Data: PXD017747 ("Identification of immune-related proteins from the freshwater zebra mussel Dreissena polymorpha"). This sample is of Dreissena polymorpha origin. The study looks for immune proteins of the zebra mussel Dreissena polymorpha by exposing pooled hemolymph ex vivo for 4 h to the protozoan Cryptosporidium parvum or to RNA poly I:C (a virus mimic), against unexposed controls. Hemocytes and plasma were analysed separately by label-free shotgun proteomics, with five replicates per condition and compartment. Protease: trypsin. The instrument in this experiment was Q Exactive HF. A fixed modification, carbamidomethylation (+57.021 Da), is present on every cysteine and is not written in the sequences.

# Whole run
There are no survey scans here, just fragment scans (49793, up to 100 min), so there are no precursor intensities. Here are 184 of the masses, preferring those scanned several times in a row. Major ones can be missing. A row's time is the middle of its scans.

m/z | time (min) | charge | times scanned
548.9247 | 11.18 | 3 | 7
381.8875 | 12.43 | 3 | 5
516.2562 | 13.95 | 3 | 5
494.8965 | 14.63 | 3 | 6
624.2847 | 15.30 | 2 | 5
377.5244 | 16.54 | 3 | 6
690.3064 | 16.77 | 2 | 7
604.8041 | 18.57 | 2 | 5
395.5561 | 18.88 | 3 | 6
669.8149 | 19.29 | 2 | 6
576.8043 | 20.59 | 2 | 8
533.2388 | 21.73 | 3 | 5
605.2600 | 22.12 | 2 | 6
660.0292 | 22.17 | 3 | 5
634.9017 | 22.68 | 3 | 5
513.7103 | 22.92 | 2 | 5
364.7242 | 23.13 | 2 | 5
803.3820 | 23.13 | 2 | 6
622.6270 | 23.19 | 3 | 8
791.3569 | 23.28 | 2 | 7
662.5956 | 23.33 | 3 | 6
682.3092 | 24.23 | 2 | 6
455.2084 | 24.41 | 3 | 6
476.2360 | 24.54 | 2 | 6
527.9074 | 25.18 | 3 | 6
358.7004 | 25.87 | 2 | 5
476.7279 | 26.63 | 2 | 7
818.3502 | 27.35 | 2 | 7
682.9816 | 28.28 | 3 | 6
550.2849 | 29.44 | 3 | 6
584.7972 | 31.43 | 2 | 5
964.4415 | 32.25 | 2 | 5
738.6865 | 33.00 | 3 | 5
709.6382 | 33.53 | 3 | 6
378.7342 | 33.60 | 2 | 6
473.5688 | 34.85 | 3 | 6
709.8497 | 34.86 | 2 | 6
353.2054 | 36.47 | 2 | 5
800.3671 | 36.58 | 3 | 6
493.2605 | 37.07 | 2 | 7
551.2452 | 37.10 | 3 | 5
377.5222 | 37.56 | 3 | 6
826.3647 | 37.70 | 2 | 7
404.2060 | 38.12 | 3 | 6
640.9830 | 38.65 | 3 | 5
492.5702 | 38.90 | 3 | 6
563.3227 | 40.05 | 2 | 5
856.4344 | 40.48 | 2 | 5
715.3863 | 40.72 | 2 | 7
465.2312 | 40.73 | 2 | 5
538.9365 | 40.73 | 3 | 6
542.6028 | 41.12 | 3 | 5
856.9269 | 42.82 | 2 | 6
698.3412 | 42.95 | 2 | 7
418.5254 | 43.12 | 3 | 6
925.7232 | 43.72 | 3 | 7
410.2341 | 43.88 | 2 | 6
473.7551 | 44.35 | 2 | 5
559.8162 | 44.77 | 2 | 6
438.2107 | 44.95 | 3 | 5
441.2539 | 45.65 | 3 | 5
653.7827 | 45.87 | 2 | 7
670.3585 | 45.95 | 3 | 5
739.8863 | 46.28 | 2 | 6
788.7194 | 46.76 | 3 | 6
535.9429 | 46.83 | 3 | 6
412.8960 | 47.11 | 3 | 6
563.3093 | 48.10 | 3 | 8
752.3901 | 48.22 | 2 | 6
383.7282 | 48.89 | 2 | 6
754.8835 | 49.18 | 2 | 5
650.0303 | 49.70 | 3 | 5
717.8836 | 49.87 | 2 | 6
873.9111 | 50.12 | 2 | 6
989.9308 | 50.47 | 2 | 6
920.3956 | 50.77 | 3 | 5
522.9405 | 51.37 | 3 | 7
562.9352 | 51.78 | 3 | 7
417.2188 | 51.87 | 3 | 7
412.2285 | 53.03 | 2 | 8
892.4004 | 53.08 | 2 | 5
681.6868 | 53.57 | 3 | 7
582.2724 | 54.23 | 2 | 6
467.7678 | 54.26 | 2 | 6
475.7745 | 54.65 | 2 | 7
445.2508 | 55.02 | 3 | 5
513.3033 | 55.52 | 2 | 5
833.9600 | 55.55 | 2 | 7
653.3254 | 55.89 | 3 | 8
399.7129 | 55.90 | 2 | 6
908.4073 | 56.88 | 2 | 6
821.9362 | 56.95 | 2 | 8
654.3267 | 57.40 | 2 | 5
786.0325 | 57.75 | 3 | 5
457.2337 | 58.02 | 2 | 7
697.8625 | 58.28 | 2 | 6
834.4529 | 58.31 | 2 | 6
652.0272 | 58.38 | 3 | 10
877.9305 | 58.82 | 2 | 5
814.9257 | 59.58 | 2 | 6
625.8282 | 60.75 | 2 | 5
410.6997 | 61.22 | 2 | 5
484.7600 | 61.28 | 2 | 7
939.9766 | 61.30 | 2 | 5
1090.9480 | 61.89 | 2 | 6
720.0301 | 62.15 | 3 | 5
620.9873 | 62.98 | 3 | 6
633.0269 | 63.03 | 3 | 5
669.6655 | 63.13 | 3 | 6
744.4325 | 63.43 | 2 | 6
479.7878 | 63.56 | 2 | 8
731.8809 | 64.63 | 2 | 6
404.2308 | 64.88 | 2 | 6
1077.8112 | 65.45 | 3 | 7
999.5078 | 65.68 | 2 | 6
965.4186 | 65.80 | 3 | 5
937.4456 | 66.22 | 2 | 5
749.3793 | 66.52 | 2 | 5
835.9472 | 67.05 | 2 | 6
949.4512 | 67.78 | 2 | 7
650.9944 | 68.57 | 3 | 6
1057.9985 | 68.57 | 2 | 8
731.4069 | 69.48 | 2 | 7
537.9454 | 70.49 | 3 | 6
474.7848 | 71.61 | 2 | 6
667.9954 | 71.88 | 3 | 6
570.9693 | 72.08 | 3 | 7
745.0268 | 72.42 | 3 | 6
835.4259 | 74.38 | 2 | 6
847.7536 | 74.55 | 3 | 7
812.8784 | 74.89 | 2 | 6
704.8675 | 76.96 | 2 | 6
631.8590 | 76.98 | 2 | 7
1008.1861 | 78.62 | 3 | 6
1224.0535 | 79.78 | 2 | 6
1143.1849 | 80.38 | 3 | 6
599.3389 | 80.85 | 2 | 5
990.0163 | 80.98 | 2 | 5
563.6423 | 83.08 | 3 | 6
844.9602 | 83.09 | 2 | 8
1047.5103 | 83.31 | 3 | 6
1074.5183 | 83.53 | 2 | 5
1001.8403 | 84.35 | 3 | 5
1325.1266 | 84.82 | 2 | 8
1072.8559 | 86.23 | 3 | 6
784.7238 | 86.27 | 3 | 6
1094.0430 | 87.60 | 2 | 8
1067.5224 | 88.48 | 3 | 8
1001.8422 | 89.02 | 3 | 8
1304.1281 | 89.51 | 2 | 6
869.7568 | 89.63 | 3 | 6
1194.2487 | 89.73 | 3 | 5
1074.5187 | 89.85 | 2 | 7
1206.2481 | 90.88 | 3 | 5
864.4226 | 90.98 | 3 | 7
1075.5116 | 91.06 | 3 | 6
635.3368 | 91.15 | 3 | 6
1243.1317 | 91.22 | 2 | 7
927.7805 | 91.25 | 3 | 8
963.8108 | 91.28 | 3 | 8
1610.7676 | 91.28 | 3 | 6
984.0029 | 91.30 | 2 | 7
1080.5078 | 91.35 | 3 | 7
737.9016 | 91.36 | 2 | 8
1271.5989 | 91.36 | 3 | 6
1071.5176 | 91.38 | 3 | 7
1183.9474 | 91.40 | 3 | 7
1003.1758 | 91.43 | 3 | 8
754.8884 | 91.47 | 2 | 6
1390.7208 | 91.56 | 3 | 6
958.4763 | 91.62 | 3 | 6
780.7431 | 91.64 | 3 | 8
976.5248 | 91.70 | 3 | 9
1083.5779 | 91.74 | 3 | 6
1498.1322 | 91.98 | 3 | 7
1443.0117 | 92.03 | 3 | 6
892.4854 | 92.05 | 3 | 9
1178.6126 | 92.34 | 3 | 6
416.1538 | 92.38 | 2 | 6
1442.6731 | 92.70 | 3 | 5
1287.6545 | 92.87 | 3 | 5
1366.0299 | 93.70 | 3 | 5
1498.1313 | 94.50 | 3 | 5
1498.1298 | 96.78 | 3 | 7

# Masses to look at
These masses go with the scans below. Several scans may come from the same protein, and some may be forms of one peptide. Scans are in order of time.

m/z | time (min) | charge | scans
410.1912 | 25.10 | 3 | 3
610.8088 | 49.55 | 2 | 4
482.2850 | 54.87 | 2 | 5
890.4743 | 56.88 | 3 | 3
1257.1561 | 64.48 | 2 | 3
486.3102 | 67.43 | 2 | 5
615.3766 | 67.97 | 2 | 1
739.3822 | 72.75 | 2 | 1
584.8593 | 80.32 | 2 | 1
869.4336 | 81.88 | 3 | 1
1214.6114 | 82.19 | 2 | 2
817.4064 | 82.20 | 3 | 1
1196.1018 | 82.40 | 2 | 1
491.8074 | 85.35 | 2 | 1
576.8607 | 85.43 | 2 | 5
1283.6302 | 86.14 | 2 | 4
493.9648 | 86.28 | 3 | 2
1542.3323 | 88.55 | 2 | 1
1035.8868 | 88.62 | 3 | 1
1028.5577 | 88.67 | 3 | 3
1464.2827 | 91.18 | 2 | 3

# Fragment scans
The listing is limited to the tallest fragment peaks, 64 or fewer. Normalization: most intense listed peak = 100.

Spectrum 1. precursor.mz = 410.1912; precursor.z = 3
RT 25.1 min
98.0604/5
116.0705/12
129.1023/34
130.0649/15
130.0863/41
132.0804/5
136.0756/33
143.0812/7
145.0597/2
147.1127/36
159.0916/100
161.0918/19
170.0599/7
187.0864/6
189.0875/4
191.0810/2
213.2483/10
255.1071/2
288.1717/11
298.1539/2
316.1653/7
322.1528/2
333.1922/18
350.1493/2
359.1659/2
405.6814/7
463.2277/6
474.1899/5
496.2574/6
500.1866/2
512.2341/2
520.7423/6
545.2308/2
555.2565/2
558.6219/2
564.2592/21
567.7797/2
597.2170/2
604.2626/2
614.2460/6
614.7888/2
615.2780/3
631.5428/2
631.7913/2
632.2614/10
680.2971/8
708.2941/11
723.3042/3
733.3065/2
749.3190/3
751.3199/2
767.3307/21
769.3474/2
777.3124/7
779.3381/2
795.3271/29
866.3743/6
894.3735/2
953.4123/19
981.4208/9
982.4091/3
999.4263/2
What it could be:
  TSDRDGTYWK (99%)
Annotated peaks:
129.10	y1-H2O
130.09	y1-NH3
136.08	immonium Y
147.11	y1
159.09	immonium W
161.09	a2
189.09	b2
316.17	y2-NH3
322.15	YW-CO internal
333.19	y2
350.15	YW internal
359.17	SDR internal
463.23	y7²⁺
474.19	SDRD internal
496.26	y3
512.23	y8-NH3²⁺
520.74	y8²⁺
555.26	y9-H2O²⁺
564.26	y9²⁺
614.25	b6-H2O
632.26	b6
733.31	b7
769.35	y6

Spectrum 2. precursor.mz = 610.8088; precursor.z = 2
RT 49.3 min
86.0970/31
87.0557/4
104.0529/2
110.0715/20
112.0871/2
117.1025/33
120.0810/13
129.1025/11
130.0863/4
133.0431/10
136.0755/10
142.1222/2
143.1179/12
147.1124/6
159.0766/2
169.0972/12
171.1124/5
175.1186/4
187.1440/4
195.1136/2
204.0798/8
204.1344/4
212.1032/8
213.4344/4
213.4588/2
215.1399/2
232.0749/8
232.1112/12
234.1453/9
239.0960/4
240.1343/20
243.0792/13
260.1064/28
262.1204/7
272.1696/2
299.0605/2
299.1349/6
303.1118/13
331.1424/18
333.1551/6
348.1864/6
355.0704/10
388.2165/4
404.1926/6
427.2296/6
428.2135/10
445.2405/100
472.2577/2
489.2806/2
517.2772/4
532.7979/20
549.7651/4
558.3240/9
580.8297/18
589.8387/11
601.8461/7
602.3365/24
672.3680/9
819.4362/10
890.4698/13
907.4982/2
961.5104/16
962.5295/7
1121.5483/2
What it could be:
  VCAAFNIPNSK (99%)
Annotated peaks:
86.10	immonium L/I
87.06	immonium N
120.08	immonium F
129.10	y1-H2O
130.09	y1-NH3
133.04	immonium C(cam)
147.11	y1
204.08	CA-CO internal
212.10	PN internal
232.07	CA internal
232.11	a2
234.15	y2
260.11	b2
262.12	FN internal
299.13	PNS internal
303.11	CAA internal
331.14	b3
333.16	AFN internal
348.19	y3
404.19	AAFN internal
427.23	y4-H2O
428.21	y4-NH3
445.24	y4
472.26	y9-H2O²⁺
558.32	y5
672.37	y6
819.44	y7
890.47	y8
961.51	y9
1121.55	y10

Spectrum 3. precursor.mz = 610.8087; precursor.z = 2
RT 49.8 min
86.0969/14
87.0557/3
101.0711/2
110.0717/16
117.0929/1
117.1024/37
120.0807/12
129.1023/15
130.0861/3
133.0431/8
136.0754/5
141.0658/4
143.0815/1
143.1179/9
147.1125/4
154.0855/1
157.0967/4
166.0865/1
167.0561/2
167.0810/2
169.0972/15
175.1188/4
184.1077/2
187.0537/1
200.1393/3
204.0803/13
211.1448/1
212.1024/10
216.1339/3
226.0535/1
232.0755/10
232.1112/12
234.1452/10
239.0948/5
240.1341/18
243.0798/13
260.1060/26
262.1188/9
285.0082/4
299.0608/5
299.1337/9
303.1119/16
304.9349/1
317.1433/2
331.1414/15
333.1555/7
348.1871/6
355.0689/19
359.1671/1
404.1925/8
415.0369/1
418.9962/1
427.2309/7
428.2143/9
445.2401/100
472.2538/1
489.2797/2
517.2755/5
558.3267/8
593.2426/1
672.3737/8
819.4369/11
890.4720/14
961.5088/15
Same precursor as scan 2. Recurring here: scan 2's y1, y2, y3, y4, y5, y7, y8 and y9.
What it could be:
  VCAAFNIPNSK (99%)
Annotated peaks:
86.10	immonium L/I
87.06	immonium N
120.08	immonium F
129.10	y1-H2O
130.09	y1-NH3
133.04	immonium C(cam)
143.08	AA internal
147.11	y1
184.11	PN-CO internal
204.08	CA-CO internal
211.14	IP internal
212.10	PN internal
216.13	y2-H2O
232.08	CA internal
232.11	a2
234.15	y2
260.11	b2
262.12	FN internal
299.13	PNS internal
303.11	CAA internal
331.14	b3
333.16	AFN internal
348.19	y3
404.19	AAFN internal
427.23	y4-H2O
428.21	y4-NH3
445.24	y4
472.25	y9-H2O²⁺
558.33	y5
819.44	y7
890.47	y8
961.51	y9

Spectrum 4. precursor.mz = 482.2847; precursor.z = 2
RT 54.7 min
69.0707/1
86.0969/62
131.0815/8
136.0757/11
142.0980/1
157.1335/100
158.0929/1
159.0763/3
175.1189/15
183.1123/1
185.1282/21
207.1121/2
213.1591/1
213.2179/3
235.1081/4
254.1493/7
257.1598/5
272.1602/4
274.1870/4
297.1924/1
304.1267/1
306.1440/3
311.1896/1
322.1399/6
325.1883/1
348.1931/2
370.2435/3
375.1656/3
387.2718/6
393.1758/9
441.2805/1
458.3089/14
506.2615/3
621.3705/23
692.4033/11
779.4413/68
What it could be:
  AISAYALVR (99%)
Annotated peaks:
86.10	immonium L/I
131.08	SA-CO internal
136.08	immonium Y
157.13	a2
158.09	y1-NH3
159.08	SA internal
175.12	y1
185.13	b2
207.11	AY-CO internal
213.16	LV internal
235.11	AY internal
254.15	b3-H2O
257.16	y2-NH3
272.16	b3
274.19	y2
304.13	SAY-H2O internal
306.14	AYA internal
311.19	y5²⁺
322.14	SAY internal
325.19	b4-H2O
348.19	YAL internal
370.24	y3-NH3
387.27	y3
393.18	SAYA internal
441.28	y4-NH3
458.31	y4
506.26	b5
621.37	y5
692.40	y6
779.44	y7

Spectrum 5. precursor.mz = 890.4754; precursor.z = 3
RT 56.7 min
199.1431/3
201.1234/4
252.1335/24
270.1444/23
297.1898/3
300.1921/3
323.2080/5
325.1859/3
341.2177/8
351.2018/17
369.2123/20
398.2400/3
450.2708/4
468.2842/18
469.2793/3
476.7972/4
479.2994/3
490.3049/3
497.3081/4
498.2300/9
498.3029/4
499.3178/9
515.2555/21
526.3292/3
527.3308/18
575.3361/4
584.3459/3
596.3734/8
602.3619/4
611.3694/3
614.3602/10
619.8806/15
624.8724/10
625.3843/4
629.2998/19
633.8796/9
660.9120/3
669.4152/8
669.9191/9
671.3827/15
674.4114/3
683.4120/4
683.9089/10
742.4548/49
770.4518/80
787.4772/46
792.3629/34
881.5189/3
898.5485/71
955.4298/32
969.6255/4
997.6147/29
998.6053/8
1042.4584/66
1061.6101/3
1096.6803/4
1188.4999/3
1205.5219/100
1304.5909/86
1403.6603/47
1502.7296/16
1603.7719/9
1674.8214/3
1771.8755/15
What it could be:
  RISAVSGVKPATVVVYSYYNPNER (99%)
Annotated peaks:
199.14	VV internal
201.12	IS internal
252.13	PAT-H2O internal
270.14	PAT internal
297.19	KPA internal
300.19	TVV internal
369.21	PATV internal
398.24	KPAT internal
468.28	PATVV internal
498.23	y4-NH3
498.30	b10²⁺
515.26	y4
527.33	b5
575.34	b12-H2O²⁺
584.35	b12²⁺
614.36	b6
624.87	b13-H2O²⁺
629.30	y5
633.88	b13²⁺
671.38	b7
674.41	b14-H2O²⁺
683.41	b14²⁺
742.45	a8
770.45	b8
792.36	y6
881.52	b9-NH3
898.55	b9
955.43	y7
1042.46	y8
1188.50	y9-NH3
1205.52	y9
1304.59	y10
1403.66	y11
1502.73	y12
1603.77	y13
1674.82	y14
1771.88	y15

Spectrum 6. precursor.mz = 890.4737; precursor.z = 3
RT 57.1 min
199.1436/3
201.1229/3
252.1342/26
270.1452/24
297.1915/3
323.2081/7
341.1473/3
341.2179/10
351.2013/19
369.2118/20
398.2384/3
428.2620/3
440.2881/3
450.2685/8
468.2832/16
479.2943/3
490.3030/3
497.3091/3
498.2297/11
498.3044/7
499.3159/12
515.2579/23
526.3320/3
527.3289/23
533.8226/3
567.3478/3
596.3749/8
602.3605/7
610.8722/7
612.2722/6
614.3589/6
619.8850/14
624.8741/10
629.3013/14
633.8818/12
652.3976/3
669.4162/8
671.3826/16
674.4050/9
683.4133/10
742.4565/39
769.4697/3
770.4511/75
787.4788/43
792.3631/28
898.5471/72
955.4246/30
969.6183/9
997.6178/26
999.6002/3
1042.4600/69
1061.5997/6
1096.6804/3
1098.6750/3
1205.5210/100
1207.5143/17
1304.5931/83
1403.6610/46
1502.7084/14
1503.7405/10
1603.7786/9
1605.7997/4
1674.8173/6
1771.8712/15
Same precursor as scan 5 and at about the same time. The peaks in common include that scan's y7, y8, y9, y10, y11, y13, y14 and y15.
What it could be:
  RISAVSGVKPATVVVYSYYNPNER (99%)
Annotated peaks:
199.14	VV internal
201.12	IS internal
252.13	PAT-H2O internal
270.15	PAT internal
297.19	KPA internal
341.15	PNE internal
369.21	PATV internal
398.24	KPAT internal
428.26	b4
468.28	PATVV internal
498.23	y4-NH3
498.30	b10²⁺
515.26	y4
527.33	b5
533.82	b11²⁺
567.35	PATVVV internal
612.27	y5-NH3
614.36	b6
624.87	b13-H2O²⁺
629.30	y5
633.88	b13²⁺
671.38	b7
674.41	b14-H2O²⁺
683.41	b14²⁺
742.46	a8
770.45	b8
792.36	y6
898.55	b9
955.42	y7
1042.46	y8
1205.52	y9
1304.59	y10
1403.66	y11
1603.78	y13
1674.82	y14
1771.87	y15

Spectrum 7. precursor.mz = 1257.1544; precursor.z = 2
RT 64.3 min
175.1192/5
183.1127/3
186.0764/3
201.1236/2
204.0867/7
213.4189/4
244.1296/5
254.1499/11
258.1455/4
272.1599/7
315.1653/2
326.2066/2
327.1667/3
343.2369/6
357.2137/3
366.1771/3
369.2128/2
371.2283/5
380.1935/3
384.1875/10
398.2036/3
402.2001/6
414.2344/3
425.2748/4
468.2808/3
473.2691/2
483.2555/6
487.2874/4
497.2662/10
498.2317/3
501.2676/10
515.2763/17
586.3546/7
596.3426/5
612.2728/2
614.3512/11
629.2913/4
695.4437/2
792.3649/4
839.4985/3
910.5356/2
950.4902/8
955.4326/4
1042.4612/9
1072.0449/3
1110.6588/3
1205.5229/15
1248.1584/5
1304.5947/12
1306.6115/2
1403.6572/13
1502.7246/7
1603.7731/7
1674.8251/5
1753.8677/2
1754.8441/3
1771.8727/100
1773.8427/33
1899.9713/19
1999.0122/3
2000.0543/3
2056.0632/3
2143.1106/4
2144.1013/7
Compared with scan 6, the neutral mass is about 156.11 Da lighter. Recurring here: scan 6's y7, y8, y9, y10, y11, y13, y14 and y15. Moved by the same mass: that scan's b4 to 272.16 (b3 here), b5 to 371.23 (b4 here), b7 to 515.28 (b6 here), b8 to 614.35 (b7 here).
What it could be:
  ISAVSGVKPATVVVYSYYNPNER (99%)
Annotated peaks:
175.12	y1
183.11	b2-H2O
201.12	b2
244.13	VSG internal
254.15	b3-H2O
258.15	SAV internal
272.16	b3
315.17	AVSG internal
343.24	a4
369.21	PATV internal
371.23	b4
468.28	PATVV internal
487.29	a6
497.27	b6-H2O
498.23	y4-NH3
515.28	b6
586.35	a7
596.34	b7-H2O
612.27	y5-NH3
614.35	b7
629.29	y5
792.36	y6
839.50	b9
910.54	b10
950.49	y16²⁺
955.43	y7
1042.46	y8
1072.04	y19²⁺
1110.66	b12
1205.52	y9
1248.16	prec-H2O²⁺
1304.59	y10
1403.66	y11
1502.72	y12
1603.77	y13
1674.83	y14
1753.87	y15-H2O
1754.84	y15-NH3
1771.87	y15
1899.97	y16
1999.01	y17
2056.06	y18
2143.11	y19
2144.10	y19 iso1

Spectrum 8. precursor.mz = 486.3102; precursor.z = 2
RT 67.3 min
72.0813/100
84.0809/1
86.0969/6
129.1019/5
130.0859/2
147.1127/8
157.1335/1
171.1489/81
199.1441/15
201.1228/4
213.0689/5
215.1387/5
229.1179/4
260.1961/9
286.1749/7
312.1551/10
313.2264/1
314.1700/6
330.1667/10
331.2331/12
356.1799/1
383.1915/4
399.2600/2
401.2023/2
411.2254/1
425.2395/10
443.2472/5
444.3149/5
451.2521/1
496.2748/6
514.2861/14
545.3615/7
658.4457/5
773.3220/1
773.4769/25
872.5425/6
What it could be:
  VVDLTLAIK (99%)
Annotated peaks:
72.08	immonium V
84.08	immonium K-NH3
86.10	immonium L/I
129.10	y1-H2O
130.09	y1-NH3
147.11	y1
171.15	a2
199.14	b2
201.12	DL-CO internal
215.14	LT internal
229.12	DL internal
260.20	y2
286.17	a3
312.16	DLT-H2O internal
314.17	b3
330.17	DLT internal
331.23	y3
399.26	LTLA internal
443.25	DLTL internal
444.31	y4
545.36	y5
658.45	y6
773.48	y7
872.54	y8

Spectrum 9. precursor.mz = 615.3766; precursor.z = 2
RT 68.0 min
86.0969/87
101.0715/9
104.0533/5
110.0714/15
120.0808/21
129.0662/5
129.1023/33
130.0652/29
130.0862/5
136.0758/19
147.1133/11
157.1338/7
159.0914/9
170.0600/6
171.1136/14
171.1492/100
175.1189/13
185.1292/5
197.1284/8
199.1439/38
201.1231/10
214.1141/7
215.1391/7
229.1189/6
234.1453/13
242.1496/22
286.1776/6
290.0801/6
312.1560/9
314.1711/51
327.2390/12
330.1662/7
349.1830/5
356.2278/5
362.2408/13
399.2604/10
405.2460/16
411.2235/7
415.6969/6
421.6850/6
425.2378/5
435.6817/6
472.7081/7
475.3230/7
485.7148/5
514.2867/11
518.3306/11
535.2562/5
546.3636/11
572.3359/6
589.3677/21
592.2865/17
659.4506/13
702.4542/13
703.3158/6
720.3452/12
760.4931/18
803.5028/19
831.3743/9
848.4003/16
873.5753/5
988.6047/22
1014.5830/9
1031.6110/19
Against scan 8, the neutral mass is about 258.13 Da heavier. Shared peaks include scan 8's b2, b3 and y1. Moved by the same mass: scan 8's y2 to 518.33 (y4 here), y3 to 589.37 (y5 here), y4 to 702.45 (y6 here), y5 to 803.50 (y7 here), y7 to 1031.61 (y9 here).
What it could be:
  VVDLTLAIK(+43.01)SK (90%)
Annotated peaks:
86.10	immonium L/I
129.10	y1-H2O
130.09	y1-NH3
147.11	y1
157.13	LA-CO internal
171.15	a2
185.13	LA internal
197.13	LT-H2O internal
199.14	b2
201.12	DL-CO internal
215.14	LT internal
229.12	DL internal
234.15	y2
286.18	a3
312.16	DLT-H2O internal
314.17	b3
330.17	DLT internal
356.23	AIK(+43.01) internal
399.26	LTLA internal
405.25	y3
518.33	y4
572.34	y5-NH3
589.37	y5
702.45	y6
803.50	y7
1014.58	y9-NH3
1031.61	y9

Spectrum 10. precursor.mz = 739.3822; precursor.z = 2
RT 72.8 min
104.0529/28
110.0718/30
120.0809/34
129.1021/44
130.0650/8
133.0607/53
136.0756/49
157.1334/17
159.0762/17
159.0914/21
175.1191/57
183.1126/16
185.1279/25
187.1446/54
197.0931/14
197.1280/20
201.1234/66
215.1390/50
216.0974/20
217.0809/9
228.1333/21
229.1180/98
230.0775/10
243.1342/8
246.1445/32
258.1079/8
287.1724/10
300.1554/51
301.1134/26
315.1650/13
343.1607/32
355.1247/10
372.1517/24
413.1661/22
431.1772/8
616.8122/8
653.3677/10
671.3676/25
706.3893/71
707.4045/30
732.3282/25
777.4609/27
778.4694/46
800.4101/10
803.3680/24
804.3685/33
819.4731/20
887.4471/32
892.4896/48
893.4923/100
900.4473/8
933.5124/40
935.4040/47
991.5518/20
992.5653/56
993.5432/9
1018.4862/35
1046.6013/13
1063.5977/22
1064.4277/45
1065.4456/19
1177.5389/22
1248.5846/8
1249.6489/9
What it could be:
  TGGVEKVESMLTLN (99%)
Annotated peaks:
104.05	immonium M
133.06	y1
159.08	b2
216.10	b3
228.13	y2-H2O
229.12	y2-NH3
246.14	y2
287.17	a4
315.17	b4
343.16	GGVE internal
616.81	b12²⁺
671.37	b7
800.41	b8
887.45	b9
1018.49	b10

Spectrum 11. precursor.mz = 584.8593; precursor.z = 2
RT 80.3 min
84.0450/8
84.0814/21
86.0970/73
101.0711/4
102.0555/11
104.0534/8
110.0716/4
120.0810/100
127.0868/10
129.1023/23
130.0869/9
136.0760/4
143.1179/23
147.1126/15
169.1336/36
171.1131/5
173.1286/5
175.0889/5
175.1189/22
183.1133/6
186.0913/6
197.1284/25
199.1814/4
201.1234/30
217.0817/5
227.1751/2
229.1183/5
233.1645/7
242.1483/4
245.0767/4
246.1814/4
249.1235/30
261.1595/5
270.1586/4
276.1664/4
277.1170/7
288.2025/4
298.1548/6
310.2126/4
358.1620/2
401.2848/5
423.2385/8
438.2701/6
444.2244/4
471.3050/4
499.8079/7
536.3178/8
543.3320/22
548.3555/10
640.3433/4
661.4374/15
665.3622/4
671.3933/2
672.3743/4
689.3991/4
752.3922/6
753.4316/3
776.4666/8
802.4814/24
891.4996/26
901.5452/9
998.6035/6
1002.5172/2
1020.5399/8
What it could be:
  GLPVLQW(+15.99)LVK (70%)
Annotated peaks:
84.05	immonium Q-NH3
84.08	immonium K-NH3
86.10	immonium L/I
101.07	immonium Q
129.10	y1-H2O
130.09	y1-NH3
143.12	a2
147.11	y1
171.11	b2
246.18	y2
310.21	LPV internal
438.27	PVLQ internal
444.22	LQW(+15.99) internal
499.81	y8²⁺
543.33	y4-H2O
640.34	PVLQW(+15.99) internal
672.37	y5-NH3
689.40	y5
753.43	PVLQW(+15.99)L internal
802.48	y6
901.55	y7
998.60	y8

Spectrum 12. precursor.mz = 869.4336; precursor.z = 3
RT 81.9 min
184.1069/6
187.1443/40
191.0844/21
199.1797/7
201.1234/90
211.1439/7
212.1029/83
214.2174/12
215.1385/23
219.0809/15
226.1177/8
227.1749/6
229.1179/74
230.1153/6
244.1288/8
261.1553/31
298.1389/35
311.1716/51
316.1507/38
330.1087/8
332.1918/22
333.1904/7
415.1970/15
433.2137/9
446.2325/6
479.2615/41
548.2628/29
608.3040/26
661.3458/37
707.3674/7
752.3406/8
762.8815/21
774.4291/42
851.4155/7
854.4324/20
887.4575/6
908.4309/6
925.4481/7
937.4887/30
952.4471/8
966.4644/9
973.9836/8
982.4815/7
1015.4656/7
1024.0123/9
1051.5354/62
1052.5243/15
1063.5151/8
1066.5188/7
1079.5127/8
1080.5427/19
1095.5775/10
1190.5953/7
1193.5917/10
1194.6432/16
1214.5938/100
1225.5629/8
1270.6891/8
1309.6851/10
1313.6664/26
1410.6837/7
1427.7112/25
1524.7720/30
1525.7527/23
What it could be:
  VESMLTLNSANHDVLQFVEFANK (99%)
Annotated peaks:
201.12	a2
229.12	b2
244.13	y2-NH3
261.16	y2
298.14	b3-H2O
316.15	b3
332.19	y3
479.26	y4
608.30	y5
707.37	y6
851.42	y15-NH3²⁺
854.43	y7
908.43	y16-NH3²⁺
982.48	y8
1024.01	y18²⁺
1080.54	y19²⁺
1095.58	y9
1194.64	y10
1309.69	y11
Likely interfering peptide: TLPNVYNYLINCVR [z=2] - b2 215.14, y4 548.26, y5 661.35, y6 774.43, y7 937.49, y8 1051.54, y9 1214.59, y10 1313.67, y11 1427.71

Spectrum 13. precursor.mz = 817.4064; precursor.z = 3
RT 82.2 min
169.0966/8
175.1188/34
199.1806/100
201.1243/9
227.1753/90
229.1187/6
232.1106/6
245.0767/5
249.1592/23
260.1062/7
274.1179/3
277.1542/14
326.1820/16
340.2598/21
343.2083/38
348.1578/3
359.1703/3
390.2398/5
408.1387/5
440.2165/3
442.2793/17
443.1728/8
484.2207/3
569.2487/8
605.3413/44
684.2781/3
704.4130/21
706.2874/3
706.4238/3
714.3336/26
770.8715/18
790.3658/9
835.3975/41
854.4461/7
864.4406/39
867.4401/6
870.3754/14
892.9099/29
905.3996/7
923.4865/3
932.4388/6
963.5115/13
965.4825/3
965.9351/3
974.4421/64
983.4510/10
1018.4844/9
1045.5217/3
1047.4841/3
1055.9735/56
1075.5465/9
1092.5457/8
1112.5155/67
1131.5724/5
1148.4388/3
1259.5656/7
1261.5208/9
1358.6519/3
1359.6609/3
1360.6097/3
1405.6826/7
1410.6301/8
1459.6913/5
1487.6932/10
What it could be:
  LILYYDEIPSEEVCVYVPAR with a sodium ion in place of a proton (+21.982 Da); the site is not settled (90%)
Annotated peaks:
169.10	PA internal
175.12	y1
199.18	a2
201.12	EV-CO internal
227.18	b2
229.12	EV internal
232.11	VC-CO internal
249.16	LY-CO internal
260.11	VC internal
277.15	LY internal
326.18	y3-NH3
340.26	b3
343.21	y3
390.24	ILY internal
440.22	LYY internal
442.28	y4
605.34	y5
704.41	y6
835.40	y14²⁺
864.44	y7
892.91	y15²⁺
932.44	b7
963.51	y8
965.94	y16-NH3²⁺
974.44	y16²⁺
1045.52	b8
1055.97	y17²⁺
1092.55	y9
1112.52	y18²⁺
1358.65	b11
1359.66	b11 iso1
1405.68	y12
1459.69	a12
1487.69	b12

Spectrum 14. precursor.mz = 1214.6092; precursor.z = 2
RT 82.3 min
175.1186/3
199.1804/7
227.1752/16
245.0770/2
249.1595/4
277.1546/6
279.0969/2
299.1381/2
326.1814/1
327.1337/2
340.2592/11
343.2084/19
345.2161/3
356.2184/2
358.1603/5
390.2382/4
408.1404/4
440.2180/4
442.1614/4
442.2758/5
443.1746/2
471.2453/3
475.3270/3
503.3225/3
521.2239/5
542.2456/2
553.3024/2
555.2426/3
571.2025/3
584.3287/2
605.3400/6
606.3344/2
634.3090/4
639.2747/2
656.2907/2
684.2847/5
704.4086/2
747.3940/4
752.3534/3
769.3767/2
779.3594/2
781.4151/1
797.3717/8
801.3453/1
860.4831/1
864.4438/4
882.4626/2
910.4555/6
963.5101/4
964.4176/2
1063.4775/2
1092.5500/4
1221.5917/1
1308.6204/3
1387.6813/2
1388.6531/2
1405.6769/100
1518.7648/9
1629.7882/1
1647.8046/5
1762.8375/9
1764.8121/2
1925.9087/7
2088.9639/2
Relative to scan 13, this peptide measures about 21.99 Da lighter. The peaks in common include scan 13's y3, y4, y5, y6, y7, y8, y9 and y12. Moved by the same mass: scan 13's b7 to 910.46.
What it could be:
  LILYYDEIPSEEVCVYVPAR (99%)
Annotated peaks:
175.12	y1
199.18	a2
227.18	b2
245.08	DE internal
249.16	LY-CO internal
277.15	LY internal
279.10	YD internal
299.14	YY-CO internal
326.18	y3-NH3
327.13	YY internal
340.26	b3
343.21	y3
358.16	DEI internal
390.24	ILY internal
408.14	YDE internal
440.22	LYY internal
442.16	YYD internal
442.28	y4
443.17	PSEE internal
475.33	a4
503.32	b4
521.22	YDEI internal
542.25	PSEEV internal
553.30	ILYY internal
555.24	LYYD internal
571.20	YYDE internal
605.34	y5
704.41	y6
781.42	b6
864.44	y7
882.46	a7
910.46	b7
963.51	y8
1092.55	y9
1221.59	y10
1308.62	y11
1388.65	y12-NH3
1405.68	y12
1518.76	y13
1629.79	y14-H2O
1647.80	y14
1762.84	y15
1925.91	y16
2088.96	y17

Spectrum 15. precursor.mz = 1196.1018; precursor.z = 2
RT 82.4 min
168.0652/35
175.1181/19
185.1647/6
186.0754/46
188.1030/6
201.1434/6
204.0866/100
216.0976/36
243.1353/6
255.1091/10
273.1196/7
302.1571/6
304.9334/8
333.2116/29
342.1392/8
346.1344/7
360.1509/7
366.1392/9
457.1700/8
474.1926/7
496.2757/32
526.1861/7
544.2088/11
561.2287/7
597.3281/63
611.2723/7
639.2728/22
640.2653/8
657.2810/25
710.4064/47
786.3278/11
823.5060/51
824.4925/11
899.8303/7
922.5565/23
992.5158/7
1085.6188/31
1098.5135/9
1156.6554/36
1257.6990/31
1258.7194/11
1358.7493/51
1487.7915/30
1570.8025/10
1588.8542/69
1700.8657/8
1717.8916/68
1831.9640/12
What it could be:
  NTGSNSLETETTAYVLLTYSVK (99%)
Annotated peaks:
188.10	a2
216.10	b2
243.14	LE internal
255.11	b3-H2O
273.12	b3
333.21	y3
342.14	b4-H2O
346.13	GSNS internal
360.15	b4
457.17	b5-NH3
474.19	b5
496.28	y4
544.21	b6-NH3
561.23	b6
597.33	y5
657.28	b7-NH3
710.41	y6
786.33	b8-NH3
823.51	y7
922.56	y8
1085.62	y9
1156.66	y10
1257.70	y11
1358.75	y12
1487.79	y13
1588.85	y14
1700.87	y15-NH3
1717.89	y15

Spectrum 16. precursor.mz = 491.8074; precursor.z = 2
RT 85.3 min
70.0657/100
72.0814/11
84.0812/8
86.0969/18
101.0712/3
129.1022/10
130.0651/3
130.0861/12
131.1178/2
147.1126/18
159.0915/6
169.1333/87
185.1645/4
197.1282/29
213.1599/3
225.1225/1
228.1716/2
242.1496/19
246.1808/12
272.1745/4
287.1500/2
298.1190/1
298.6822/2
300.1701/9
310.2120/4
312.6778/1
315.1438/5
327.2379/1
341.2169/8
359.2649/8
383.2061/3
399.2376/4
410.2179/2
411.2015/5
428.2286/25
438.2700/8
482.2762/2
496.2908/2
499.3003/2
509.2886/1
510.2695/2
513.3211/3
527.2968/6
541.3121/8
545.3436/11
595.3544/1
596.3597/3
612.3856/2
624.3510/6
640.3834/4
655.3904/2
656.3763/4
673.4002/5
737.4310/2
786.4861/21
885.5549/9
What it could be:
  PVLQWLVK (99%)
Annotated peaks:
70.07	immonium P
72.08	immonium V
84.08	immonium K-NH3
86.10	immonium L/I
101.07	immonium Q
129.10	y1-H2O
130.09	y1-NH3
147.11	y1
159.09	immonium W
169.13	a2
185.16	VL-CO internal
197.13	b2
213.16	VL internal
228.17	y2-H2O
242.15	LQ internal
246.18	y2
272.17	WL-CO internal
287.15	QW-CO internal
300.17	WL internal
310.21	b3
315.14	QW internal
341.22	VLQ internal
359.26	y3
399.24	WLV internal
428.23	LQW internal
438.27	b4
527.30	VLQW internal
541.31	LQWL internal
545.34	y4
624.35	b5
656.38	y5-NH3
673.40	y5
737.43	b6
786.49	y6
885.55	y7

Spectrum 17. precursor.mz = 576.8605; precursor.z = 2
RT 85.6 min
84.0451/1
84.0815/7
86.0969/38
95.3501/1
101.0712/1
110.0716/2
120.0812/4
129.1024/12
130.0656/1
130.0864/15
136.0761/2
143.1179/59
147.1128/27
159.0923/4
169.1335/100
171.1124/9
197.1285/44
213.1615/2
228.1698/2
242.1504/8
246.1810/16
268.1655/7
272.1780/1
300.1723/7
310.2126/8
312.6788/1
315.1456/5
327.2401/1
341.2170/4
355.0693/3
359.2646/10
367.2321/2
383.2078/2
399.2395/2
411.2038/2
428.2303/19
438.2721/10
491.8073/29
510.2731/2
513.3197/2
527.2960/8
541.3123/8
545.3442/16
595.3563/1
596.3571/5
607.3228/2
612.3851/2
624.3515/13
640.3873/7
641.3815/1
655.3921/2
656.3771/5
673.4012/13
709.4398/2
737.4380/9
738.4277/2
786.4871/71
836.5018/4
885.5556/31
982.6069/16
Compared with scan 16, the neutral mass is about 170.11 Da heavier. Shared peaks include that scan's y1, y2, y3, y4, y5, y6 and y7. Shifted by that mass: scan 16's b2 to 367.23 (b4 here).
What it could be:
  GLPVLQWLVK (99%)
Annotated peaks:
84.05	immonium Q-NH3
84.08	immonium K-NH3
86.10	immonium L/I
101.07	immonium Q
129.10	y1-H2O
130.09	y1-NH3
143.12	a2
147.11	y1
159.09	immonium W
169.13	PV-CO internal
171.11	b2
197.13	PV internal
213.16	VL internal
228.17	y2-H2O
242.15	LQ internal
246.18	y2
268.17	b3
272.18	WL-CO internal
300.17	WL internal
310.21	LPV internal
315.15	QW internal
341.22	VLQ internal
359.26	y3
367.23	b4
399.24	WLV internal
428.23	LQW internal
438.27	PVLQ internal
491.81	y8²⁺
527.30	VLQW internal
541.31	LQWL internal
545.34	y4
624.35	PVLQW internal
656.38	y5-NH3
673.40	y5
737.44	PVLQWL internal
786.49	y6
885.56	y7
982.61	y8

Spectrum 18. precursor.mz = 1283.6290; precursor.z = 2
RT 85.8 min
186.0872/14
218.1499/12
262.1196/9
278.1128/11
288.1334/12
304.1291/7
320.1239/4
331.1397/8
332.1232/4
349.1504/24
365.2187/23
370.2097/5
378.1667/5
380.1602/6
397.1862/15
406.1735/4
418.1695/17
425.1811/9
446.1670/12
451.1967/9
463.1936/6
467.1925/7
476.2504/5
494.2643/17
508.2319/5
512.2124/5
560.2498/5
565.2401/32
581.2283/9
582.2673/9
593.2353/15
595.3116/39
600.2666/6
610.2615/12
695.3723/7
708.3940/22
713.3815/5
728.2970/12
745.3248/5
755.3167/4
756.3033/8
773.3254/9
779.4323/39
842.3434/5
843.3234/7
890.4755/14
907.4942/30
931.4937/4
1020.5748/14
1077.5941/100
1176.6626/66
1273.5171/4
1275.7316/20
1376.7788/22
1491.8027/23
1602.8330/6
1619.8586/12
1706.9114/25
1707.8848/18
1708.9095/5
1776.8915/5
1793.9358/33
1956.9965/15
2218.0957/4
What it could be:
  NAYGGFYSSQDTVVGLQALTEFAK (99%)
Annotated peaks:
186.09	b2
218.15	y2
262.12	GGF internal
278.11	YGG internal
331.14	b3-H2O
332.12	b3-NH3
349.15	b3
365.22	y3
370.21	GLQA internal
378.17	TEF internal
406.17	b4
425.18	YGGF internal
446.17	b5-NH3
463.19	b5
476.25	y4-H2O
494.26	y4
582.27	a6
593.24	b6-NH3
595.31	y5
610.26	b6
708.39	y6
755.32	b7-H2O
756.30	b7-NH3
773.33	b7
779.43	y7
842.34	b8-H2O
843.32	b8-NH3
907.49	y8
1020.57	y9
1077.59	y10
1176.66	y11
1273.52	b12-H2O
1275.73	y12
1376.78	y13
1491.80	y14
1602.83	y15-NH3
1619.86	y15
1706.91	y16
1776.89	y17-NH3
1793.94	y17
1957.00	y18
2218.10	y21

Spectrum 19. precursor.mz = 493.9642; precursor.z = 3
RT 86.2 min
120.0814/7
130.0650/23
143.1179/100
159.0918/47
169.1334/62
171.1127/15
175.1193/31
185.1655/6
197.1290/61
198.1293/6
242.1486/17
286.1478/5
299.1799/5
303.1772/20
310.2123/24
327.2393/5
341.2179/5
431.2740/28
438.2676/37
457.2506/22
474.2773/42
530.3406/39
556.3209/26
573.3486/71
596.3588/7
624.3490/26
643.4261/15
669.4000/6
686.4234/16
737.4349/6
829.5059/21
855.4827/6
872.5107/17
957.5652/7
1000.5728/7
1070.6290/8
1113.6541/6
Relative to scan 17, the neutral mass is about 327.16 Da heavier. Shared peaks include scan 17's b2. Moved by the same mass: that scan's y1 to 474.28 (y3 here), y2 to 573.35 (y4 here), y3 to 686.42 (y5 here), y4 to 872.51 (y6 here), y5 to 1000.57 (y7 here).
What it could be:
  GLPVLQWLVK(+43.01)QR (90%)
Annotated peaks:
143.12	a2
159.09	immonium W
169.13	PV-CO internal
171.11	b2
175.12	y1
197.13	PV internal
242.15	LQ internal
286.15	y2-NH3
303.18	y2
310.21	LPV internal
341.22	VLQ internal
457.25	y3-NH3
474.28	y3
556.32	y4-NH3
573.35	y4
624.35	PVLQW internal
669.40	y5-NH3
686.42	y5
737.43	PVLQWL internal
855.48	y6-NH3
872.51	y6
1000.57	y7
1113.65	y8

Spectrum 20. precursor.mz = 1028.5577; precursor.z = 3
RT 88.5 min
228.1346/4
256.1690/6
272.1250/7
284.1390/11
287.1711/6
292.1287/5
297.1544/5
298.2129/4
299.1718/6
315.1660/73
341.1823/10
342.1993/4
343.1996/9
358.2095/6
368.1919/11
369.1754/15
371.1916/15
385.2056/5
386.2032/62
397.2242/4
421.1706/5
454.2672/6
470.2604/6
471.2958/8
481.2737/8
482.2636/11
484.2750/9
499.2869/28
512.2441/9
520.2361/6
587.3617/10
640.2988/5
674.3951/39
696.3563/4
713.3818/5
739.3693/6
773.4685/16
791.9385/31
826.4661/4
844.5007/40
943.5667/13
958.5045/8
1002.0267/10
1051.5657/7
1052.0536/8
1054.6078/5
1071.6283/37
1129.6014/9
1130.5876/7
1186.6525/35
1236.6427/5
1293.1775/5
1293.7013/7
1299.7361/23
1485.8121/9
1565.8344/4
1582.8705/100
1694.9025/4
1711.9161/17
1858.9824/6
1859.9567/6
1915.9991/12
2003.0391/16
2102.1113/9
What it could be:
  SNLAIIDVGVVSGFEPWLDQVAVSGNLKR (99%)
Annotated peaks:
228.13	NL internal
272.13	DVG internal
284.14	PW internal
287.17	a3
292.13	SGF internal
297.15	b3-H2O
298.21	LAI internal
299.17	NLA internal
315.17	b3
342.20	IID internal
343.20	GVVS internal
358.21	a4
368.19	b4-H2O
369.18	b4-NH3
371.19	DVGV internal
385.21	IDVG internal
386.20	b4
397.22	PWL internal
421.17	SGFE internal
471.30	a5
481.27	b5-H2O
482.26	b5-NH3
499.29	b5
587.36	y5
674.40	y6
773.47	y7
791.94	y14²⁺
826.47	b8
844.50	y8
943.57	y9
958.50	y17²⁺
1002.03	y18²⁺
1054.61	y10-NH3
1071.63	y10
1129.60	y21²⁺
1186.65	y11
1236.64	y23²⁺
1293.18	y24²⁺
1299.74	y12
1485.81	y13
1565.83	y14-NH3
1582.87	y14
1711.92	y15
1858.98	y16
1916.00	y17
2003.04	y18
2102.11	y19

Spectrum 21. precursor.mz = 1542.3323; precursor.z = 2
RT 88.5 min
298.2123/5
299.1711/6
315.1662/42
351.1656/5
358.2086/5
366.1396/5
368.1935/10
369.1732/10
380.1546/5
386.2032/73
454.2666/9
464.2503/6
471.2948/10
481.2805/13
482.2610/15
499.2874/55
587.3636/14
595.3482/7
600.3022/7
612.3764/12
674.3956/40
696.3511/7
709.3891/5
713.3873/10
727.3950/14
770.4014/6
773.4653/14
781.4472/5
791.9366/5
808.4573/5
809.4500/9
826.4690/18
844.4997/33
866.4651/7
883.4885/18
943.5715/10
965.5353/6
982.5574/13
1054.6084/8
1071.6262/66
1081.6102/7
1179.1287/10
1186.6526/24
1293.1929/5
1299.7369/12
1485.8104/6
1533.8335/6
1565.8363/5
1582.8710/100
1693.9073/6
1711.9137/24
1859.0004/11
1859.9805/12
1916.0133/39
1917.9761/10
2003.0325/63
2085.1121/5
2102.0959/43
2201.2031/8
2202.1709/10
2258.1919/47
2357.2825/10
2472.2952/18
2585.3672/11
The same neutral mass as scan 20, at another charge and at about the same time. Shared peaks include scan 20's y14, y14²⁺, y15, y16, y17, y18, y19 and y24²⁺.
What it could be:
  SNLAIIDVGVVSGFEPWLDQVAVSGNLKR (99%)
Annotated peaks:
298.21	LAI internal
299.17	NLA internal
315.17	b3
358.21	a4
368.19	b4-H2O
369.17	b4-NH3
386.20	b4
471.29	a5
481.28	b5-H2O
482.26	b5-NH3
499.29	b5
587.36	y5
595.35	b6-NH3
612.38	b6
674.40	y6
709.39	b7-H2O
727.40	b7
773.47	y7
791.94	y14²⁺
808.46	b8-H2O
809.45	b8-NH3
826.47	b8
844.50	y8
866.47	b9-NH3
883.49	b9
943.57	y9
965.54	b10-NH3
982.56	b10
1054.61	y10-NH3
1071.63	y10
1081.61	b11
1179.13	y22²⁺
1186.65	y11
1293.19	y24²⁺
1299.74	y12
1485.81	y13
1533.83	prec-NH3²⁺
1565.84	y14-NH3
1582.87	y14
1693.91	y15-H2O
1711.91	y15
1859.00	y16
1916.01	y17
2003.03	y18
2102.10	y19
2201.20	y20
2258.19	y21
2357.28	y22
2472.30	y23
2585.37	y24

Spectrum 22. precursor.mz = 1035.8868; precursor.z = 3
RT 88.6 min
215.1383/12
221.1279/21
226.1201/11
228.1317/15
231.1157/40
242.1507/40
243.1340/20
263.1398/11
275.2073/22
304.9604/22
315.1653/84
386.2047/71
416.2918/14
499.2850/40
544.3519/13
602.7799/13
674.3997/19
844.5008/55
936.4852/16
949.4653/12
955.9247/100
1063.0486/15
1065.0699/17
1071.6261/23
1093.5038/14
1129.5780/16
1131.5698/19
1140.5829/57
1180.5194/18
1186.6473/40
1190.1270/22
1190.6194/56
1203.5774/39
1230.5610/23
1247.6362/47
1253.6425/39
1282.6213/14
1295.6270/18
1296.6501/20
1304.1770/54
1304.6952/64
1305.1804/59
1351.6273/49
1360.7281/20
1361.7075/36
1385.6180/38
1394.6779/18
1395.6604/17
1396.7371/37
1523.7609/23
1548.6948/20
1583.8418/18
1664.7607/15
What it could be:
  SNLAIIDVGVVSGFEPWLDQVAVSGNLKR, carrying a sodium ion in place of a proton (+21.982 Da) at an undetermined site (40%)
Annotated peaks:
315.17	b3
386.20	b4
416.29	y3
499.29	b5
674.40	y6
844.50	y8
1071.63	y10
1129.58	y21²⁺
1186.65	y11
1190.62	b12
1247.64	b13
1304.18	y24²⁺
1360.73	y25²⁺
1523.76	b15

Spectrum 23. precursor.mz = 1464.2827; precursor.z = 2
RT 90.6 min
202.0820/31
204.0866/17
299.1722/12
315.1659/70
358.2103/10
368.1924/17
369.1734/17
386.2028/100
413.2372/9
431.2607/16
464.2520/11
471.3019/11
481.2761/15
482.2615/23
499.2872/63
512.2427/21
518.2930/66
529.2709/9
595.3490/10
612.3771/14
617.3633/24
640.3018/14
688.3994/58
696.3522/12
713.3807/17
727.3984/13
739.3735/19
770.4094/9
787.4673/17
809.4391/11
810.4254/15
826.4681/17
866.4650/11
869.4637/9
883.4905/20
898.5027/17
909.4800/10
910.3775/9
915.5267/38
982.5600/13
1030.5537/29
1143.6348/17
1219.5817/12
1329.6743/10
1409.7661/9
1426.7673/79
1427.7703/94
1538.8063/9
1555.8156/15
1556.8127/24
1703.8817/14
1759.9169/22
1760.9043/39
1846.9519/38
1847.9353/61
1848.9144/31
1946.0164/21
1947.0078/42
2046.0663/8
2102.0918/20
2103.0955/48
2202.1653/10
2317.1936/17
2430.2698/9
Compared with scan 21, the neutral mass is about 156.10 Da lighter. Shared peaks include scan 21's b3, b4, b5, b6, b7, b8, b9 and b10. Moved by the same mass: scan 21's y5 to 431.26 (y4 here), y6 to 518.29 (y5 here), y7 to 617.36 (y6 here), y8 to 688.40 (y7 here), y9 to 787.47 (y8 here).
What it could be:
  SNLAIIDVGVVSGFEPWLDQVAVSGNLK (99%)
Annotated peaks:
202.08	b2
299.17	NLA internal
315.17	b3
358.21	a4
368.19	b4-H2O
369.17	b4-NH3
386.20	b4
413.24	AIID internal
431.26	y4
481.28	b5-H2O
482.26	b5-NH3
499.29	b5
518.29	y5
595.35	b6-NH3
612.38	b6
617.36	y6
688.40	y7
727.40	b7
739.37	PWLDQV internal
787.47	y8
809.44	b8-NH3
826.47	b8
866.47	b9-NH3
883.49	b9
898.50	y9-NH3
915.53	y9
982.56	b10
1030.55	y10
1143.63	y11
1426.77	y13
1427.77	y13 iso1
1555.82	y14
1556.81	y14 iso1
1759.92	y16
1846.95	y17
1946.02	y18
1947.01	y18 iso1
2102.09	y20
2103.10	y20 iso1

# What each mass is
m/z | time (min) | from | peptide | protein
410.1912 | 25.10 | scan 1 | TSDRDGTYWK | Alpha-macroglobulin receptor-binding domain-containing protein (A0A9D4K9B6)
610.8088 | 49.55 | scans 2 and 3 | VCAAFNIPNSK | Alpha-macroglobulin receptor-binding domain-containing protein (A0A9D4K9B6)
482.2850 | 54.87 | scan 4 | AISAYALVR | Alpha-macroglobulin receptor-binding domain-containing protein (A0A9D4K9B6)
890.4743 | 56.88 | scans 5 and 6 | RISAVSGVKPATVVVYSYYNPNER | Alpha-macroglobulin receptor-binding domain-containing protein (A0A9D4K9B6)
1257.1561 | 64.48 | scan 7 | ISAVSGVKPATVVVYSYYNPNER | Alpha-macroglobulin receptor-binding domain-containing protein (A0A9D4K9B6)
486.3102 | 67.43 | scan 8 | VVDLTLAIK | Alpha-macroglobulin receptor-binding domain-containing protein (A0A9D4K9B6)
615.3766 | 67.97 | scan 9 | VVDLTLAIK(+43.01)SK | Alpha-macroglobulin receptor-binding domain-containing protein (A0A9D4K9B6)
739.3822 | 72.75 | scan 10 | TGGVEKVESMLTLN | Alpha-macroglobulin receptor-binding domain-containing protein (A0A9D4K9B6)
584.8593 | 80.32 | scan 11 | GLPVLQW(+15.99)LVK (uncertain) | Alpha-macroglobulin receptor-binding domain-containing protein (A0A9D4K9B6), if the peptide is right
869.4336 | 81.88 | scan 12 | VESMLTLNSANHDVLQFVEFANK | Alpha-macroglobulin receptor-binding domain-containing protein (A0A9D4K9B6)
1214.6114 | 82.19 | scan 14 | LILYYDEIPSEEVCVYVPAR | Alpha-macroglobulin receptor-binding domain-containing protein (A0A9D4K9B6)
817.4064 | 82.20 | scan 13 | LILYYDEIPSEEVCVYVPAR with a sodium ion in place of a proton (+21.982 Da) (unlocalised) | Alpha-macroglobulin receptor-binding domain-containing protein (A0A9D4K9B6)
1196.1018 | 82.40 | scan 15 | NTGSNSLETETTAYVLLTYSVK | Alpha-macroglobulin receptor-binding domain-containing protein (A0A9D4K9B6)
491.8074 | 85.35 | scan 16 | PVLQWLVK | Alpha-macroglobulin receptor-binding domain-containing protein (A0A9D4K9B6)
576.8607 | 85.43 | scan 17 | GLPVLQWLVK | Alpha-macroglobulin receptor-binding domain-containing protein (A0A9D4K9B6)
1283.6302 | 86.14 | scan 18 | NAYGGFYSSQDTVVGLQALTEFAK | Alpha-macroglobulin receptor-binding domain-containing protein (A0A9D4K9B6)
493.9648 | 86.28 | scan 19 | GLPVLQWLVK(+43.01)QR | Alpha-macroglobulin receptor-binding domain-containing protein (A0A9D4K9B6)
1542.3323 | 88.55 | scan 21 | SNLAIIDVGVVSGFEPWLDQVAVSGNLKR | Alpha-macroglobulin receptor-binding domain-containing protein (A0A9D4K9B6)
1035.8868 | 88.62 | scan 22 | SNLAIIDVGVVSGFEPWLDQVAVSGNLKR plus a sodium ion in place of a proton (+21.982 Da), site not determined (only a guess) | Alpha-macroglobulin receptor-binding domain-containing protein (A0A9D4K9B6), if the peptide is right
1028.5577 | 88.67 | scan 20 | SNLAIIDVGVVSGFEPWLDQVAVSGNLKR | Alpha-macroglobulin receptor-binding domain-containing protein (A0A9D4K9B6)
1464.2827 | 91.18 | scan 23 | SNLAIIDVGVVSGFEPWLDQVAVSGNLK | Alpha-macroglobulin receptor-binding domain-containing protein (A0A9D4K9B6)

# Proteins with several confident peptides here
- Scans 1, 2, 3, 4, 5, 6, 7, 8, 9, 10, 12, 13, 14, 15, 16, 17, 18, 19, 20, 21 and 23: 17 peptides of Alpha-macroglobulin receptor-binding domain-containing protein (DPMN_108714, A0A9D4K9B6). These scans cover residues 8-16, 36-67, 73-108, 114-153, 204-243 and 251-294 of its 332 residues. Scans 11 and 22 may belong here too.